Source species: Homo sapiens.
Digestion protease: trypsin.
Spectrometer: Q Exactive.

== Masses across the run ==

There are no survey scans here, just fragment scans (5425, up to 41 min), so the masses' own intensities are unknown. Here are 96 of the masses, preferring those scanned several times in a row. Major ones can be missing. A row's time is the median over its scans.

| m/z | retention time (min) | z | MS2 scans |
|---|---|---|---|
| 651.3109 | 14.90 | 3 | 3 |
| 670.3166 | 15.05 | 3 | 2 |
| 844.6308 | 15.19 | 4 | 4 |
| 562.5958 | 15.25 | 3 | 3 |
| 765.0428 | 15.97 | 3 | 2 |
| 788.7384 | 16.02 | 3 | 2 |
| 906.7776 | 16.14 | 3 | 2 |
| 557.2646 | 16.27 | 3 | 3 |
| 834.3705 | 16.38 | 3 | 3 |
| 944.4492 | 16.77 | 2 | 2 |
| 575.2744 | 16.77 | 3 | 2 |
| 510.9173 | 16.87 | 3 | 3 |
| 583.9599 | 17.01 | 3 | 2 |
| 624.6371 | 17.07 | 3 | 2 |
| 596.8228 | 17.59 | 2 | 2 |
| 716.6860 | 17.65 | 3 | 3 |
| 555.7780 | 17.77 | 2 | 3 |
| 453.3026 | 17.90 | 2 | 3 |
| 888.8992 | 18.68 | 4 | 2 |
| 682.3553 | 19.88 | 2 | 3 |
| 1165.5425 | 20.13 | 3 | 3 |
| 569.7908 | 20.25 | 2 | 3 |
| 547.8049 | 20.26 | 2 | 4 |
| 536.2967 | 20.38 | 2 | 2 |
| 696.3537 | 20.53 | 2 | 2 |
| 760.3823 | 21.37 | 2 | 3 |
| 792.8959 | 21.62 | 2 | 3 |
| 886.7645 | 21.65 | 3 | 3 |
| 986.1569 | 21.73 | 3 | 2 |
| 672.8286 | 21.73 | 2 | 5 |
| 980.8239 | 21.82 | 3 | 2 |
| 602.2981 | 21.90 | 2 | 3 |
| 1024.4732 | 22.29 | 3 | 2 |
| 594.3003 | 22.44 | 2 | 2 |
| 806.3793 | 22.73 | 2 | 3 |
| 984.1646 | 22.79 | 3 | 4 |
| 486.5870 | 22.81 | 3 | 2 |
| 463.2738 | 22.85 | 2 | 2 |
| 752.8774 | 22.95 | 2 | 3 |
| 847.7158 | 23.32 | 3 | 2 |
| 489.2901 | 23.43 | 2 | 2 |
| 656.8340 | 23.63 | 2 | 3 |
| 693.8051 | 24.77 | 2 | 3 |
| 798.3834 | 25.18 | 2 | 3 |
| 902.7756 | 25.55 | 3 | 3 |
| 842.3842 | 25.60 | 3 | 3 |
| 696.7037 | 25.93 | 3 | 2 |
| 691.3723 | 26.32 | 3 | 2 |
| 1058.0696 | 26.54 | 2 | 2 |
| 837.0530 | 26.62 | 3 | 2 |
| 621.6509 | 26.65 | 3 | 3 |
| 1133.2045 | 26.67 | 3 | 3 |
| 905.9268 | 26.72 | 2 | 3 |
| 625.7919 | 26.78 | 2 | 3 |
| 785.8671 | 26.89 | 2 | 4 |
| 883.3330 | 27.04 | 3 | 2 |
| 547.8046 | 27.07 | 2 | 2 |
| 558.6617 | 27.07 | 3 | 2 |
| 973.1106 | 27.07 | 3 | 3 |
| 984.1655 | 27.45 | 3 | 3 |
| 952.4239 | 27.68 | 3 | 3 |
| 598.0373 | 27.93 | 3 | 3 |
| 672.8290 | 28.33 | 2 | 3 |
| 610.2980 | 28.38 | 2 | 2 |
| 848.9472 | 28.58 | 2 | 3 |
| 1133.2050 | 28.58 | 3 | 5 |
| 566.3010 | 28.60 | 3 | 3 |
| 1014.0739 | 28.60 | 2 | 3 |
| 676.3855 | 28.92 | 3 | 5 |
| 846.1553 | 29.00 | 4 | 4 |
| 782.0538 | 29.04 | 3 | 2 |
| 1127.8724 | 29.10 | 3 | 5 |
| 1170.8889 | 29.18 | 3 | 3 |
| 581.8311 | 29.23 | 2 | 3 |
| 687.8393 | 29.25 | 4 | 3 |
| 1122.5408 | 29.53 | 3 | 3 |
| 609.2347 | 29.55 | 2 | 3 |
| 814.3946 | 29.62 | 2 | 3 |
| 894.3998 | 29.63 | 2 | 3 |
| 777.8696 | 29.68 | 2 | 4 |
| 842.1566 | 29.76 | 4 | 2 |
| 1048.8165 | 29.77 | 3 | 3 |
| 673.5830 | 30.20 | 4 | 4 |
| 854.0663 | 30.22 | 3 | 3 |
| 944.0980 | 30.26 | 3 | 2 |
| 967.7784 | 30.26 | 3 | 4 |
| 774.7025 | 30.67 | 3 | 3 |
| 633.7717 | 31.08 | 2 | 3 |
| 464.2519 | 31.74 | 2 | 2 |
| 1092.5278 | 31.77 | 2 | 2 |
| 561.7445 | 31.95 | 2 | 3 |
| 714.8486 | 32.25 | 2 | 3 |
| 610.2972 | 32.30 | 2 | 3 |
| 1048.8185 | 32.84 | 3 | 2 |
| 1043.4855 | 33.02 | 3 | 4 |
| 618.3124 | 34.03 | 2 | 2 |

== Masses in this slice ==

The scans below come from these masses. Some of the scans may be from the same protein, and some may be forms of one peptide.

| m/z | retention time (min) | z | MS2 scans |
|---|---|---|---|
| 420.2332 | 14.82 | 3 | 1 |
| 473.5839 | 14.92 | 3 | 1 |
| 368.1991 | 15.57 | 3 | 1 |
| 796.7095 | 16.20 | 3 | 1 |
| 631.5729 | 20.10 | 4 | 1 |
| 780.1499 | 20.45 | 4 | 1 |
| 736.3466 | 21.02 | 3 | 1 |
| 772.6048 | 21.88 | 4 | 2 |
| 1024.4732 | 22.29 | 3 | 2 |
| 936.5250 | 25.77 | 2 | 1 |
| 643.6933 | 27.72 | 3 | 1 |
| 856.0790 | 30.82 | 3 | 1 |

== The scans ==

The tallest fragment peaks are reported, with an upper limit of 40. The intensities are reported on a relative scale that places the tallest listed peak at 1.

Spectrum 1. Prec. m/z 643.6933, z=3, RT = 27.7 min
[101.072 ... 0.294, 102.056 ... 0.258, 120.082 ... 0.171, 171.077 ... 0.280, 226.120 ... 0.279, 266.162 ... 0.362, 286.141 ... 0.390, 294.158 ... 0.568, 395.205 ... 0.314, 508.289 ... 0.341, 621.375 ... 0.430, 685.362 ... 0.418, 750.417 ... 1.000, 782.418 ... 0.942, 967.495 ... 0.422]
Sequence: [+57.0215]-HVTIIELVGQPPQEVGR
Certainty: 0.60
Other possibilities: H[+57.0215]VTIIELVGQPPQEVGR [0.10]
Ions assigned (top candidate):
- imm. Q, 101.07
- imm. E, 102.06
- internal-QP, 226.12
- a2, 266.16
- internal-EVG, 286.14
- b2, 294.16
- b3, 395.21
- b4, 508.29
- b5, 621.38
- y6, 685.36
- b6, 750.42
- y7, 782.42
- y9, 967.50

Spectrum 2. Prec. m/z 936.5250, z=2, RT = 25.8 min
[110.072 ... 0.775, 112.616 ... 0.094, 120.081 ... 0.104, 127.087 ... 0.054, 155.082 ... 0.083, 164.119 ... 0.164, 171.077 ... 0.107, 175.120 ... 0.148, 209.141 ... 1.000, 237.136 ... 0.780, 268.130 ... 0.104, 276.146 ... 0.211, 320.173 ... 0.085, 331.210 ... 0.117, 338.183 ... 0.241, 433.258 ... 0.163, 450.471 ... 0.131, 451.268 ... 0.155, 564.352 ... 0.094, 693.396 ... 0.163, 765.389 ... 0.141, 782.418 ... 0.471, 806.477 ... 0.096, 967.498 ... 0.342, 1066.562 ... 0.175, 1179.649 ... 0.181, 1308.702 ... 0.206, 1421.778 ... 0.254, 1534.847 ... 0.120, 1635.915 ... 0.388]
Sequence: HVTIIELVGQPPQEVGR
Certainty: 0.99
Ions assigned:
- imm. H, 110.07
- y1, 175.12
- a2, 209.14
- b2, 237.14
- b3-H2O, 320.17
- y3, 331.21
- b3, 338.18
- b4-H2O, 433.26
- b4, 451.27
- b5, 564.35
- b6, 693.40
- y7-NH3, 765.39
- y7, 782.42
- b7, 806.48
- y9, 967.50
- y10, 1066.56
- y11, 1179.65
- y12, 1308.70
- y13, 1421.78
- y15, 1635.92

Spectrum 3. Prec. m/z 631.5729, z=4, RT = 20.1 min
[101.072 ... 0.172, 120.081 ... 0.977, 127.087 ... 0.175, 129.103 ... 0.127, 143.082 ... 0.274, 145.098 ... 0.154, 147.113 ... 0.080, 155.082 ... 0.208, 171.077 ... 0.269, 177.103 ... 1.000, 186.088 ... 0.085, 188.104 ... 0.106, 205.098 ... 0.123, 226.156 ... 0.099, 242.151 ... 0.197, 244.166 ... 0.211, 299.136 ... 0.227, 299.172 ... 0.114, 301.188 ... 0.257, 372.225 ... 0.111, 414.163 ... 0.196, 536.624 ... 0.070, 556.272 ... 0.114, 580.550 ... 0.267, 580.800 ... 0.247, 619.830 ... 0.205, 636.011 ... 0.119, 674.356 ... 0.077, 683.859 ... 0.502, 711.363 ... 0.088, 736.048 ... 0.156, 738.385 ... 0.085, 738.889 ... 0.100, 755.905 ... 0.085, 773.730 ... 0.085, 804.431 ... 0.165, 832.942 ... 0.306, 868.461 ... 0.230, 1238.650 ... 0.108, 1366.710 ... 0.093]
Sequence: GFP[+15.9949]GQDGLAGP[+15.9949]KGAP[+15.9949]GERGPSGLAGPK
Certainty: 0.65
Ions assigned:
- imm. Q, 101.07
- imm. F, 120.08
- internal-GP-CO, 127.09
- y1-H2O, 129.10
- internal-P[+15.9949]G-CO, 143.08
- y1, 147.11
- internal-GP, 155.08
- internal-P[+15.9949]G, 171.08
- a2, 177.10
- internal-GQ, 186.09
- b2, 205.10
- y2-H2O, 226.16
- internal-P[+15.9949]K, 242.15
- y2, 244.17
- internal-P[+15.9949]GQ, 299.14
- internal-GP[+15.9949]K, 299.17
- y3, 301.19
- y4, 372.23
- internal-P[+15.9949]GQD, 414.16
- y17^3+, 536.62
- y25^4+, 580.55
- y25^4+ isotope, 580.80
- y13^2+, 619.83
- y21^3+, 636.01
- y22^3+, 674.36
- y15^2+, 683.86
- y24^3+, 736.05
- y25^3+, 773.73
- y17^2+, 804.43
- y18^2+, 832.94
- y19^2+, 868.46
- y13, 1238.65
- y15, 1366.71

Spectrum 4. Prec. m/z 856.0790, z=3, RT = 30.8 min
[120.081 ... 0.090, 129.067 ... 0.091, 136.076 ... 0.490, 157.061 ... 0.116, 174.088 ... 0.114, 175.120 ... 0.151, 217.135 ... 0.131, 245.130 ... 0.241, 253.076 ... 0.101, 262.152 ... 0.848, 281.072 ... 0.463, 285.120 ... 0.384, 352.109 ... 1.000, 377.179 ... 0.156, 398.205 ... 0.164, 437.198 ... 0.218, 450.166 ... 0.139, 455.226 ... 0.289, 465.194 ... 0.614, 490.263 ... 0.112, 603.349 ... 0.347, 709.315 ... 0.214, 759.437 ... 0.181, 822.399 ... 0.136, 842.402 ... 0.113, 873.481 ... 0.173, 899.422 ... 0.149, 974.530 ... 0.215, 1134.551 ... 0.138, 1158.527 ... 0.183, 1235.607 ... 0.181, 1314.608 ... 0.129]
Sequence: C[+39.9949]HALPFITSGTYTC[+57.0215]TNGVLLDSR
Certainty: 0.75
Ions assigned:
- imm. F, 120.08
- imm. Y, 136.08
- y1, 175.12
- internal-PF-CO, 217.14
- internal-PF, 245.13
- a2, 253.08
- y2, 262.15
- b2, 281.07
- b3, 352.11
- y3, 377.18
- a4, 437.20
- b4, 465.19
- y4, 490.26
- y5, 603.35
- b6, 709.32
- y7, 759.44
- b7, 822.40
- y8, 873.48
- y9, 974.53
- y10, 1134.55
- y11, 1235.61

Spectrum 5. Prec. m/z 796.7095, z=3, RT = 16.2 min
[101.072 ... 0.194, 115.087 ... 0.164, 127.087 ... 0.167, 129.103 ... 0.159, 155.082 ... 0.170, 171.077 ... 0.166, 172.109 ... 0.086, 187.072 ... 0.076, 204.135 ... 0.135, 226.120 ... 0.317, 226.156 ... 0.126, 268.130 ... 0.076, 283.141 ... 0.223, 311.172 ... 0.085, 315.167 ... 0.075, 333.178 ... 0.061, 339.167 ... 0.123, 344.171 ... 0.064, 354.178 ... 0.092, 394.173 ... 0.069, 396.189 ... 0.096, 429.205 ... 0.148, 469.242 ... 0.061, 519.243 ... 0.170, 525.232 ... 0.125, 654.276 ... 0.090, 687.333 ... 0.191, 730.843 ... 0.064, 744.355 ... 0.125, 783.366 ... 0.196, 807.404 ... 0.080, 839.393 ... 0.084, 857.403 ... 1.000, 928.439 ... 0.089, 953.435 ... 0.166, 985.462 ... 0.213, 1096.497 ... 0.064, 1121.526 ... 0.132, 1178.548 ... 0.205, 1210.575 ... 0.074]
Sequence: GEQGPKGEP[+15.9949]GPAGPQGAP[+15.9949]GPAGEEGK
Certainty: 0.70
Ions assigned:
- imm. Q, 101.07
- internal-GP-CO, 127.09
- y1-H2O, 129.10
- internal-GP, 155.08
- internal-P[+15.9949]G, 171.08
- b2, 187.07
- y2, 204.14
- internal-PQ, 226.12
- internal-PK, 226.16
- internal-P[+15.9949]GP, 268.13
- internal-QGP, 283.14
- y3-H2O, 315.17
- y3, 333.18
- internal-P[+15.9949]GPA, 339.17
- y7^2+, 344.17
- internal-AGPQ, 354.18
- internal-P[+15.9949]GPAG, 396.19
- y9^2+, 429.21
- y5, 519.24
- internal-P[+15.9949]GPAGE, 525.23
- y7, 687.33
- b16^2+, 730.84
- y8, 744.36
- b8, 783.37
- y9-H2O, 839.39
- y9, 857.40
- y10, 928.44
- b10, 953.44
- y11, 985.46
- y12-NH3, 1096.50
- b12, 1121.53
- b13, 1178.55
- y13, 1210.58

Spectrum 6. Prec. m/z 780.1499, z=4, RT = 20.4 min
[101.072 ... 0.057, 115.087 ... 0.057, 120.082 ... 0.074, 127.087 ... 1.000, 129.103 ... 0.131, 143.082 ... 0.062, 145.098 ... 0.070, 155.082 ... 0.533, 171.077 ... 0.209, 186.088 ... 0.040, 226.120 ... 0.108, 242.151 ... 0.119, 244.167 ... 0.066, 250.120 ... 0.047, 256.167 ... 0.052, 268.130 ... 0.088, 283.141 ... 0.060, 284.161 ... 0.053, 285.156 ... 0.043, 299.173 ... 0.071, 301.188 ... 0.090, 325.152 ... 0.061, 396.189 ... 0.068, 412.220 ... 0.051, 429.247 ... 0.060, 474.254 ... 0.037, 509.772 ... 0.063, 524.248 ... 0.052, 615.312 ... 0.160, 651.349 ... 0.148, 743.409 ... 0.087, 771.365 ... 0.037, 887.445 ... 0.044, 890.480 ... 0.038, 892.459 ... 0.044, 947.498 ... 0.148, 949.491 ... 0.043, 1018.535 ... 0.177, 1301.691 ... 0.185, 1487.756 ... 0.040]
Sequence: GPP[+15.9949]GPQGATGPLGP[+15.9949]KGQTGEP[+15.9949]GIAGFKGEQGPK
Certainty: 0.10
Other possibilities: GPP[+15.9949]GPQGATGP[+15.9949]LGPKGQTGEP[+15.9949]GIAGFKGEQGPK [0.10]; GPP[+15.9949]GP[+15.9949]QGATGPLGPKGQTGEP[+15.9949]GIAGFKGEQGPK [0.10]
Ions assigned (top candidate):
- imm. Q, 101.07
- imm. F, 120.08
- a2, 127.09
- y1-H2O, 129.10
- internal-P[+15.9949]G-CO, 143.08
- b2, 155.08
- internal-P[+15.9949]G, 171.08
- internal-QG, 186.09
- internal-PQ, 226.12
- internal-P[+15.9949]K, 242.15
- y2, 244.17
- b3-H2O, 250.12
- b3, 268.13
- internal-GPQ, 283.14
- y3-NH3, 284.16
- internal-GP[+15.9949]K, 299.17
- y3, 301.19
- b4, 325.15
- internal-P[+15.9949]GPQ, 396.19
- y4-NH3, 412.22
- y4, 429.25
- y9^2+, 474.25
- y10^2+, 509.77
- internal-P[+15.9949]GPQGA, 524.25
- y6, 615.31
- y13^2+, 651.35
- y7, 743.41
- y18^2+, 887.45
- y8, 890.48
- y9, 947.50
- y10, 1018.54
- y13, 1301.69
- y15, 1487.76

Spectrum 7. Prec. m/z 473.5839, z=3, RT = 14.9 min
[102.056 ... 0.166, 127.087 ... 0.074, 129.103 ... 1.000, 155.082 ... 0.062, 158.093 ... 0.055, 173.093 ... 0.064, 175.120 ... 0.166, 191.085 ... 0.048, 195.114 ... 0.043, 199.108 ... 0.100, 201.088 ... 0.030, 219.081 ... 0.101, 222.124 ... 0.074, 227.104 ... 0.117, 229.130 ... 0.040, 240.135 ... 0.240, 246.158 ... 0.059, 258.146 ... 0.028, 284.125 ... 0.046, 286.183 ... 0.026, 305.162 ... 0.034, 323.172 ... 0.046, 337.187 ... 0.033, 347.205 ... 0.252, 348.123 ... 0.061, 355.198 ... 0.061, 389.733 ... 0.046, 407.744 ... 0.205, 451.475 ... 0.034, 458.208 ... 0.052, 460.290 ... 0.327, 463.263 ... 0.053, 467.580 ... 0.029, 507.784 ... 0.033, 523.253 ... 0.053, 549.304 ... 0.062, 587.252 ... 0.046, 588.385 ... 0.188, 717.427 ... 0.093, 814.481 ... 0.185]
Sequence: EKM[+15.9949]AEPEKLTAR
Certainty: 0.99
Ions assigned:
- a1, 102.06
- internal-TA-H2O, 155.08
- y1-NH3, 158.09
- internal-TA, 173.09
- y1, 175.12
- internal-M[+15.9949]A-CO, 191.09
- internal-EP-CO, 199.11
- internal-AE, 201.09
- internal-M[+15.9949]A, 219.08
- internal-EP, 227.10
- y2-NH3, 229.13
- b2-H2O, 240.14
- y2, 246.16
- b2, 258.15
- y5-NH3^2+, 286.18
- internal-PEK-H2O, 337.19
- y3, 347.21
- internal-M[+15.9949]AE, 348.12
- internal-PEK, 355.20
- y7^2+, 407.74
- b4-H2O, 458.21
- y4, 460.29
- y8-H2O^2+, 463.26
- prec-H2O^3+, 467.58
- y9^2+, 507.78
- b5-H2O, 587.25
- y5, 588.39
- y6, 717.43
- y7, 814.48

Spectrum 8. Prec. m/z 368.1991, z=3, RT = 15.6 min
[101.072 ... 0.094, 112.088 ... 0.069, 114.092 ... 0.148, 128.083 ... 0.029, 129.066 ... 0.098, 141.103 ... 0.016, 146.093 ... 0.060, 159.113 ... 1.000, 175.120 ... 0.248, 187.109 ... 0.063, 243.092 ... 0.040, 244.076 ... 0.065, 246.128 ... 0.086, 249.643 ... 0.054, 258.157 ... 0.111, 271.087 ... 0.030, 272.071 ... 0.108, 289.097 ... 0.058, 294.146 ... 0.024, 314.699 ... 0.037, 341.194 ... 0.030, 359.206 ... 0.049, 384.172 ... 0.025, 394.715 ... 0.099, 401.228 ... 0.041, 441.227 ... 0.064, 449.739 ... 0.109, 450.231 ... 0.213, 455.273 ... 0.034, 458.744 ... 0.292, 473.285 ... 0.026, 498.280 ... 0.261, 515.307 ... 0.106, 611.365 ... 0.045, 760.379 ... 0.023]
Sequence: SVQC[+57.0215]LPSRR
Certainty: 0.99
Ions assigned:
- imm. Q, 101.07
- imm. R-NH3, 112.09
- a2, 159.11
- y1, 175.12
- b2, 187.11
- y4-NH3^2+, 249.64
- y4^2+, 258.16
- internal-QC[+57.0215], 289.10
- y5^2+, 314.70
- internal-PSR, 341.19
- y6^2+, 394.72
- y3-NH3, 401.23
- y7-H2O^2+, 449.74
- y7-NH3^2+, 450.23
- y7^2+, 458.74
- y4-NH3, 498.28
- y4, 515.31
- y5-NH3, 611.37

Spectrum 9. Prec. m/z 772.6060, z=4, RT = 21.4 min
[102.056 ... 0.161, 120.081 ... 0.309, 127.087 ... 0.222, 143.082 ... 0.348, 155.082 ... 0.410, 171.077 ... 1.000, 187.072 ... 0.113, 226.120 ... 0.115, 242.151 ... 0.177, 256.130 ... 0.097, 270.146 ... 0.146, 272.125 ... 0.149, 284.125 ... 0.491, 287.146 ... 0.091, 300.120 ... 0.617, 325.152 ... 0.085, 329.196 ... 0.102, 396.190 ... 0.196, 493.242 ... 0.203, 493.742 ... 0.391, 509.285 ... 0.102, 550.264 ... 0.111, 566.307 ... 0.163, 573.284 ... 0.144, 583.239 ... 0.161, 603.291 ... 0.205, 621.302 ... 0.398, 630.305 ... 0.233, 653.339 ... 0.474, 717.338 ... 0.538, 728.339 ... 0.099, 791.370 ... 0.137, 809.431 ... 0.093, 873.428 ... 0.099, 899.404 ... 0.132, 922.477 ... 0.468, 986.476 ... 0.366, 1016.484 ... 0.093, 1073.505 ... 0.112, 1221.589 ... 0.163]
Sequence: GPP[+15.9949]GPAGAP[+15.9949]GPQGFQGNPGEP[+15.9949]GEP[+15.9949]GVSGPM[+15.9949]GPR
Certainty: 0.30
Ions assigned:
- imm. E, 102.06
- imm. F, 120.08
- a2, 127.09
- internal-P[+15.9949]G-CO, 143.08
- b2, 155.08
- internal-P[+15.9949]G, 171.08
- internal-GE, 187.07
- internal-PQ, 226.12
- internal-P[+15.9949]GV, 270.15
- internal-PGE, 284.13
- y5^2+, 287.15
- internal-GEP[+15.9949], 300.12
- b4, 325.15
- y3, 329.20
- internal-P[+15.9949]GPQ, 396.19
- b6, 493.24
- y10^2+, 493.74
- y5-CH4SO, 509.29
- b7, 550.26
- y6-CH4SO, 566.31
- y5, 573.28
- internal-PGEP[+15.9949]GE, 583.24
- b8-H2O, 603.29
- b8, 621.30
- y6, 630.31
- y7-CH4SO, 653.34
- y7, 717.34
- b10, 791.37
- y9-CH4SO, 809.43
- y9, 873.43
- y10-CH4SO, 922.48
- y10, 986.48
- b12, 1016.48
- b13, 1073.51
- y13-CH4SO, 1221.59

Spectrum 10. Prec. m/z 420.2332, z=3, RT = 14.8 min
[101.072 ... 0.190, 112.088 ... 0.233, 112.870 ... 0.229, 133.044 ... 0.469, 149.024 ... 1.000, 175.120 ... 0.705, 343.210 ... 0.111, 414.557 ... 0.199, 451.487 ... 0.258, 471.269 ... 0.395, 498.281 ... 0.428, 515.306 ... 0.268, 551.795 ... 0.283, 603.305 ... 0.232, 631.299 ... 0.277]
Relative to scan 8, this peptide measures about 156.10 Da heavier. Recurring here: scan 8's y1 and y4. Shifted by that mass: that scan's b2 to 343.21 (b3 here).
Sequence: RSVQC[+57.0215]LPSRR
Certainty: 0.99
Ions assigned:
- imm. Q, 101.07
- imm. R-NH3, 112.09
- imm. C(cam), 133.04
- y1, 175.12
- b3, 343.21
- prec-NH3^3+, 414.56
- b4, 471.27
- y4-NH3, 498.28
- y4, 515.31
- y9^2+, 551.80
- a5, 603.31
- b5, 631.30

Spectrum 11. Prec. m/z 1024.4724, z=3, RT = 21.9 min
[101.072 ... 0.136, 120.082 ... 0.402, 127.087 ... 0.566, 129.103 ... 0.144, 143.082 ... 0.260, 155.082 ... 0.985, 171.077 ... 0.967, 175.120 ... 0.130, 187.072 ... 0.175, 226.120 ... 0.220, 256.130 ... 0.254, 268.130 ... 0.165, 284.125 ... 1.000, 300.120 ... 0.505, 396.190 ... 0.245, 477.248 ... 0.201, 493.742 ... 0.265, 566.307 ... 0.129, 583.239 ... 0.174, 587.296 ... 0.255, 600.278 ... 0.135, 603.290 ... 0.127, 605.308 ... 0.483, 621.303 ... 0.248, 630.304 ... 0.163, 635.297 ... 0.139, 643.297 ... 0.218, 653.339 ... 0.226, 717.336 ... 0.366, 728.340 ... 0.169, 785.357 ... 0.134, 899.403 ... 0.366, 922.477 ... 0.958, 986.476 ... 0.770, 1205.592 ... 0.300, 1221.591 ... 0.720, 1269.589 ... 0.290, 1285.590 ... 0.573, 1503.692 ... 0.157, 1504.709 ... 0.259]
Sequence: GPPGPAGAP[+15.9949]GPQGFQGNPGEP[+15.9949]GEP[+15.9949]GVSGPM[+15.9949]GPR
Certainty: 0.10
Other possibilities: GPPGPAGAP[+15.9949]GPQGFQGNPGEP[+15.9949]GEP[+15.9949]GVSGP[+15.9949]MGPR [0.10]; GPPGPAGAP[+15.9949]GPQGFQGNPGEP[+15.9949]GEP[+15.9949]GVSGPMGP[+15.9949]R [0.10]; GPPGPAGAPGPQGFQGNP[+15.9949]GEP[+15.9949]GEP[+15.9949]GVSGP[+15.9949]MGPR [0.05]
Ions assigned (top candidate):
- imm. Q, 101.07
- imm. F, 120.08
- a2, 127.09
- internal-P[+15.9949]G-CO, 143.08
- b2, 155.08
- internal-P[+15.9949]G, 171.08
- y1, 175.12
- internal-GE, 187.07
- internal-PQ, 226.12
- internal-P[+15.9949]GP, 268.13
- internal-PGE, 284.13
- internal-GEP[+15.9949], 300.12
- internal-P[+15.9949]GPQ, 396.19
- b6, 477.25
- y10^2+, 493.74
- y6-CH4SO, 566.31
- internal-PGEP[+15.9949]GE, 583.24
- b8-H2O, 587.30
- internal-P[+15.9949]GPQGF, 600.28
- b8, 605.31
- y6, 630.30
- y13^2+, 643.30
- y7-CH4SO, 653.34
- y7, 717.34
- y10-CH4SO, 922.48
- y10, 986.48
- y13-CH4SO, 1221.59
- y13, 1285.59
- b17, 1503.69
- y16-CH4SO, 1504.71

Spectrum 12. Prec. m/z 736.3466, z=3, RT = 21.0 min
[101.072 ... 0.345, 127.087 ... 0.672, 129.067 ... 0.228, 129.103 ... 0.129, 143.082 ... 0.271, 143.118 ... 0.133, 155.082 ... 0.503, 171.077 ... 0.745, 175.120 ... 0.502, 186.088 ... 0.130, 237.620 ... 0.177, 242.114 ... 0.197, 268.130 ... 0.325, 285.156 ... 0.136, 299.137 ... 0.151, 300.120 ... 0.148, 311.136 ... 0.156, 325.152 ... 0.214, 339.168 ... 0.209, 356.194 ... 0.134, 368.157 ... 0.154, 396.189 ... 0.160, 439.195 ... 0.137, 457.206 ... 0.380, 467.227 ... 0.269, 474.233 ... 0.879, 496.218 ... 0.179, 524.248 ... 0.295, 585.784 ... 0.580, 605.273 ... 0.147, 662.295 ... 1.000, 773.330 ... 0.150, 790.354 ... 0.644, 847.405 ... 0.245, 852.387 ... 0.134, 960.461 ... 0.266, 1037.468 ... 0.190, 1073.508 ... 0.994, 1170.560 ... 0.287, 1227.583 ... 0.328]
Sequence: GASGP[+15.9949]AGPP[+15.9949]GAQGPP[+15.9949]GLQGMP[+15.9949]GER
Certainty: 0.70
Ions assigned:
- a2, 101.07
- internal-GP-CO, 127.09
- b2, 129.07
- internal-GP[+15.9949]-CO, 143.08
- internal-GP, 155.08
- internal-GP[+15.9949], 171.08
- y1, 175.12
- internal-QG, 186.09
- y4^2+, 237.62
- internal-GP[+15.9949]A, 242.11
- internal-GPP[+15.9949], 268.13
- internal-GP[+15.9949]AG, 299.14
- internal-P[+15.9949]GE, 300.12
- internal-GPP[+15.9949]G, 325.15
- internal-P[+15.9949]AGP, 339.17
- internal-GLQG, 356.19
- b5-H2O, 368.16
- internal-QGPP[+15.9949], 396.19
- b6-H2O, 439.20
- b6, 457.21
- internal-PP[+15.9949]GAQ, 467.23
- y4, 474.23
- b7-H2O, 496.22
- internal-PP[+15.9949]GAQG, 524.25
- y11^2+, 585.78
- y5, 605.27
- y6, 662.30
- y7-NH3, 773.33
- y7, 790.35
- y17^2+, 847.41
- b11, 852.39
- y9, 960.46
- b13, 1037.47
- y10, 1073.51
- y11, 1170.56
- y12, 1227.58

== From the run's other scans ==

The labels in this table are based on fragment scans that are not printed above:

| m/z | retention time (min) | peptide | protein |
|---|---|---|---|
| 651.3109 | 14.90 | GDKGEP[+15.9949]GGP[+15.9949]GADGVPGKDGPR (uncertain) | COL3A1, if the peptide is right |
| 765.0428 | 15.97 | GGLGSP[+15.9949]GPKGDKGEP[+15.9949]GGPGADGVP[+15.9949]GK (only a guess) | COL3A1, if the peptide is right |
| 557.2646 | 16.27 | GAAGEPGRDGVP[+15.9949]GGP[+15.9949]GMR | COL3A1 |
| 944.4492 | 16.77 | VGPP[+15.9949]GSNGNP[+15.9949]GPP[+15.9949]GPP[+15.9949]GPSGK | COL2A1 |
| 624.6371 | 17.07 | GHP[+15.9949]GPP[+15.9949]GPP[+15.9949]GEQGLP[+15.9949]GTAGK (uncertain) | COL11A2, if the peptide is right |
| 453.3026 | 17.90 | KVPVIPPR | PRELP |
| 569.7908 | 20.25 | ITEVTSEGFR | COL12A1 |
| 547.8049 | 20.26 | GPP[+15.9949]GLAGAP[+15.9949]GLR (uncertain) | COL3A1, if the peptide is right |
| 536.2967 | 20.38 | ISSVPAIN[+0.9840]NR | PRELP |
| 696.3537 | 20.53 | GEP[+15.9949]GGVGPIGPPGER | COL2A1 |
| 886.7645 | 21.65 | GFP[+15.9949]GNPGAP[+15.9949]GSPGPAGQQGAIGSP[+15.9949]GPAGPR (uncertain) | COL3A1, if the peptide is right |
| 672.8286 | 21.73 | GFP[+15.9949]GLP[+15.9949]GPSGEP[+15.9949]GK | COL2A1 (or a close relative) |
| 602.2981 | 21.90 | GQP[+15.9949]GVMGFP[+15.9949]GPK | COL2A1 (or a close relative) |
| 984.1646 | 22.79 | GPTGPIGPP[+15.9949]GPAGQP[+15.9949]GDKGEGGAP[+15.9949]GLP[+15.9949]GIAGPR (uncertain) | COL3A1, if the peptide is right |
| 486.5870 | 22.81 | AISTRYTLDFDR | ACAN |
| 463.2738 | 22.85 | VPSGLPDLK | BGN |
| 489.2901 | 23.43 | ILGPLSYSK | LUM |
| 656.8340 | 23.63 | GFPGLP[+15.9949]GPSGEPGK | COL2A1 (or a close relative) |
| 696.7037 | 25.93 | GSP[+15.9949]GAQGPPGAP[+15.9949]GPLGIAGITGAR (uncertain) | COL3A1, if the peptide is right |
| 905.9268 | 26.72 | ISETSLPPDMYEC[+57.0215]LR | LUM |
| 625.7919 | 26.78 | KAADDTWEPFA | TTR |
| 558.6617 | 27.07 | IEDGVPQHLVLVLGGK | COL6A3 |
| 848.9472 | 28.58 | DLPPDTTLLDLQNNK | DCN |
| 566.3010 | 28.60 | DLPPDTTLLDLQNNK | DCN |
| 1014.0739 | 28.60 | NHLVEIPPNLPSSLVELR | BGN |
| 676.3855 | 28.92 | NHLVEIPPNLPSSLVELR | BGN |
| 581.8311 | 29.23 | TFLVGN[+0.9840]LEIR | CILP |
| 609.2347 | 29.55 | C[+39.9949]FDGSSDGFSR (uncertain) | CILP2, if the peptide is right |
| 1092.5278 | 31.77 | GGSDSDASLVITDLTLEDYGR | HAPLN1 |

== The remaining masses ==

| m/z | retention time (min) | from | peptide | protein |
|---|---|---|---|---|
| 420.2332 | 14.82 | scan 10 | RSVQC[+57.0215]LPSRR | SRPX2 |
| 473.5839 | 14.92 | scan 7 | EKM[+15.9949]AEPEKLTAR | SRPX2 |
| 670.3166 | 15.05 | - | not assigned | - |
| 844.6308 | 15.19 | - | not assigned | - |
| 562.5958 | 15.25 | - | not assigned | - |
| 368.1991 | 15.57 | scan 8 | SVQC[+57.0215]LPSRR | SRPX2 |
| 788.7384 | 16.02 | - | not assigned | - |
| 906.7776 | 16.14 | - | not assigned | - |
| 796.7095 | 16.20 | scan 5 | GEQGPKGEP[+15.9949]GPAGPQGAP[+15.9949]GPAGEEGK (uncertain) | COL2A1, if the peptide is right |
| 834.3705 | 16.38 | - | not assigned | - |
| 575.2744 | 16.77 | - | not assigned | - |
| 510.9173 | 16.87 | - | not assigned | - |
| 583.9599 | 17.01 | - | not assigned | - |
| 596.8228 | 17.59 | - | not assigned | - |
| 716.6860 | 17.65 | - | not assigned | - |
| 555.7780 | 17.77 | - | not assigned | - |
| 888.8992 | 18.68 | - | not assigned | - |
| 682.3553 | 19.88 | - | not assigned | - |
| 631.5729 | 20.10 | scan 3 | GFP[+15.9949]GQDGLAGP[+15.9949]KGAP[+15.9949]GERGPSGLAGPK (uncertain) | COL2A1, if the peptide is right |
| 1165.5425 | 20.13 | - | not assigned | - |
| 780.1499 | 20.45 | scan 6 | GPP[+15.9949]GPQGATGPLGP[+15.9949]KGQTGEP[+15.9949]GIAGFKGEQGPK (only a guess) | COL2A1, if the peptide is right |
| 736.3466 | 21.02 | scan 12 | GASGP[+15.9949]AGPP[+15.9949]GAQGPP[+15.9949]GLQGMP[+15.9949]GER (uncertain) | COL2A1, if the peptide is right |
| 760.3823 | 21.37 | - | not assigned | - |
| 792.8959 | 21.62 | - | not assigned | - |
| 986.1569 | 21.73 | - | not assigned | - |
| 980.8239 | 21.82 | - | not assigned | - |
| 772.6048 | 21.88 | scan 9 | GPP[+15.9949]GPAGAP[+15.9949]GPQGFQGNPGEP[+15.9949]GEP[+15.9949]GVSGPM[+15.9949]GPR (only a guess) | COL2A1, if the peptide is right |
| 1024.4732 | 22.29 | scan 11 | GPPGPAGAP[+15.9949]GPQGFQGNPGEP[+15.9949]GEP[+15.9949]GVSGPM[+15.9949]GPR (only a guess) | COL2A1, if the peptide is right |
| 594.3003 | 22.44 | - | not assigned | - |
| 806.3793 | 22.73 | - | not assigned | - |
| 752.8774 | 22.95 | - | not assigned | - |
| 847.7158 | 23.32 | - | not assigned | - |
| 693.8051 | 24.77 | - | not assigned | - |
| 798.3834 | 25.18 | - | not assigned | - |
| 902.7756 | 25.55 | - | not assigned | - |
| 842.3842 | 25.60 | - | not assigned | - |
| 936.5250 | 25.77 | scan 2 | HVTIIELVGQPPQEVGR | SRPX2 |
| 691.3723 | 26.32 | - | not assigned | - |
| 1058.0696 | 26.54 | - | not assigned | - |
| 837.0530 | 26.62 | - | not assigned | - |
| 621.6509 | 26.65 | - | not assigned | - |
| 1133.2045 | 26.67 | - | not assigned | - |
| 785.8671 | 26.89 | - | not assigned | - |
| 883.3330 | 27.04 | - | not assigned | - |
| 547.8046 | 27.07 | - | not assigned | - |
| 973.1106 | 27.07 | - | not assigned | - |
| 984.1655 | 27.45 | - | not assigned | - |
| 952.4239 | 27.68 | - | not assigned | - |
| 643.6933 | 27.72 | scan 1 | [+57.0215]-HVTIIELVGQPPQEVGR (uncertain) | SRPX2, if the peptide is right |
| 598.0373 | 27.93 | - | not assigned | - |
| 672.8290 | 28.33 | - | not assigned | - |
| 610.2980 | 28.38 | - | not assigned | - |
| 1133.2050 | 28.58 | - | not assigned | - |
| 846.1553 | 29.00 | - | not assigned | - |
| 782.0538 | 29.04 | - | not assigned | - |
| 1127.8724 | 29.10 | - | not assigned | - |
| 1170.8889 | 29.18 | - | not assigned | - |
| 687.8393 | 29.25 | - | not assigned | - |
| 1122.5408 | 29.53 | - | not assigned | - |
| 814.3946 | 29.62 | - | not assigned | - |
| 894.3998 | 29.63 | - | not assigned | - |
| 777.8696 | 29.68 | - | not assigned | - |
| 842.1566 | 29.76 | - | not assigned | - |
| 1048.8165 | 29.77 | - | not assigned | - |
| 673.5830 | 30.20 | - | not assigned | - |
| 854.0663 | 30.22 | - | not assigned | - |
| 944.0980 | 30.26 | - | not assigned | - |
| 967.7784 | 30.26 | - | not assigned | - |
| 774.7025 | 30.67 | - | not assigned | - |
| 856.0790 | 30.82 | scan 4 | C[+39.9949]HALPFITSGTYTC[+57.0215]TNGVLLDSR (uncertain) | SRPX2, if the peptide is right |
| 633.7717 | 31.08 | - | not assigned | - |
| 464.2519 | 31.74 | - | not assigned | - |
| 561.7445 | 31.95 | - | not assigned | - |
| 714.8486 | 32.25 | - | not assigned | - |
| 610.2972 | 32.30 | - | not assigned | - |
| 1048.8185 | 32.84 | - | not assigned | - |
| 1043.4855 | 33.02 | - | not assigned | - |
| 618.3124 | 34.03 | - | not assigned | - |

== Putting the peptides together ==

- Scans 2, 7, 8 and 10: 4 peptides of Sushi repeat-containing protein SRPX2 (SRPX2, O60687). These scans cover residues 101-110, 191-202 and 375-391 of its 465 residues. Scans 1 and 4 may belong here too.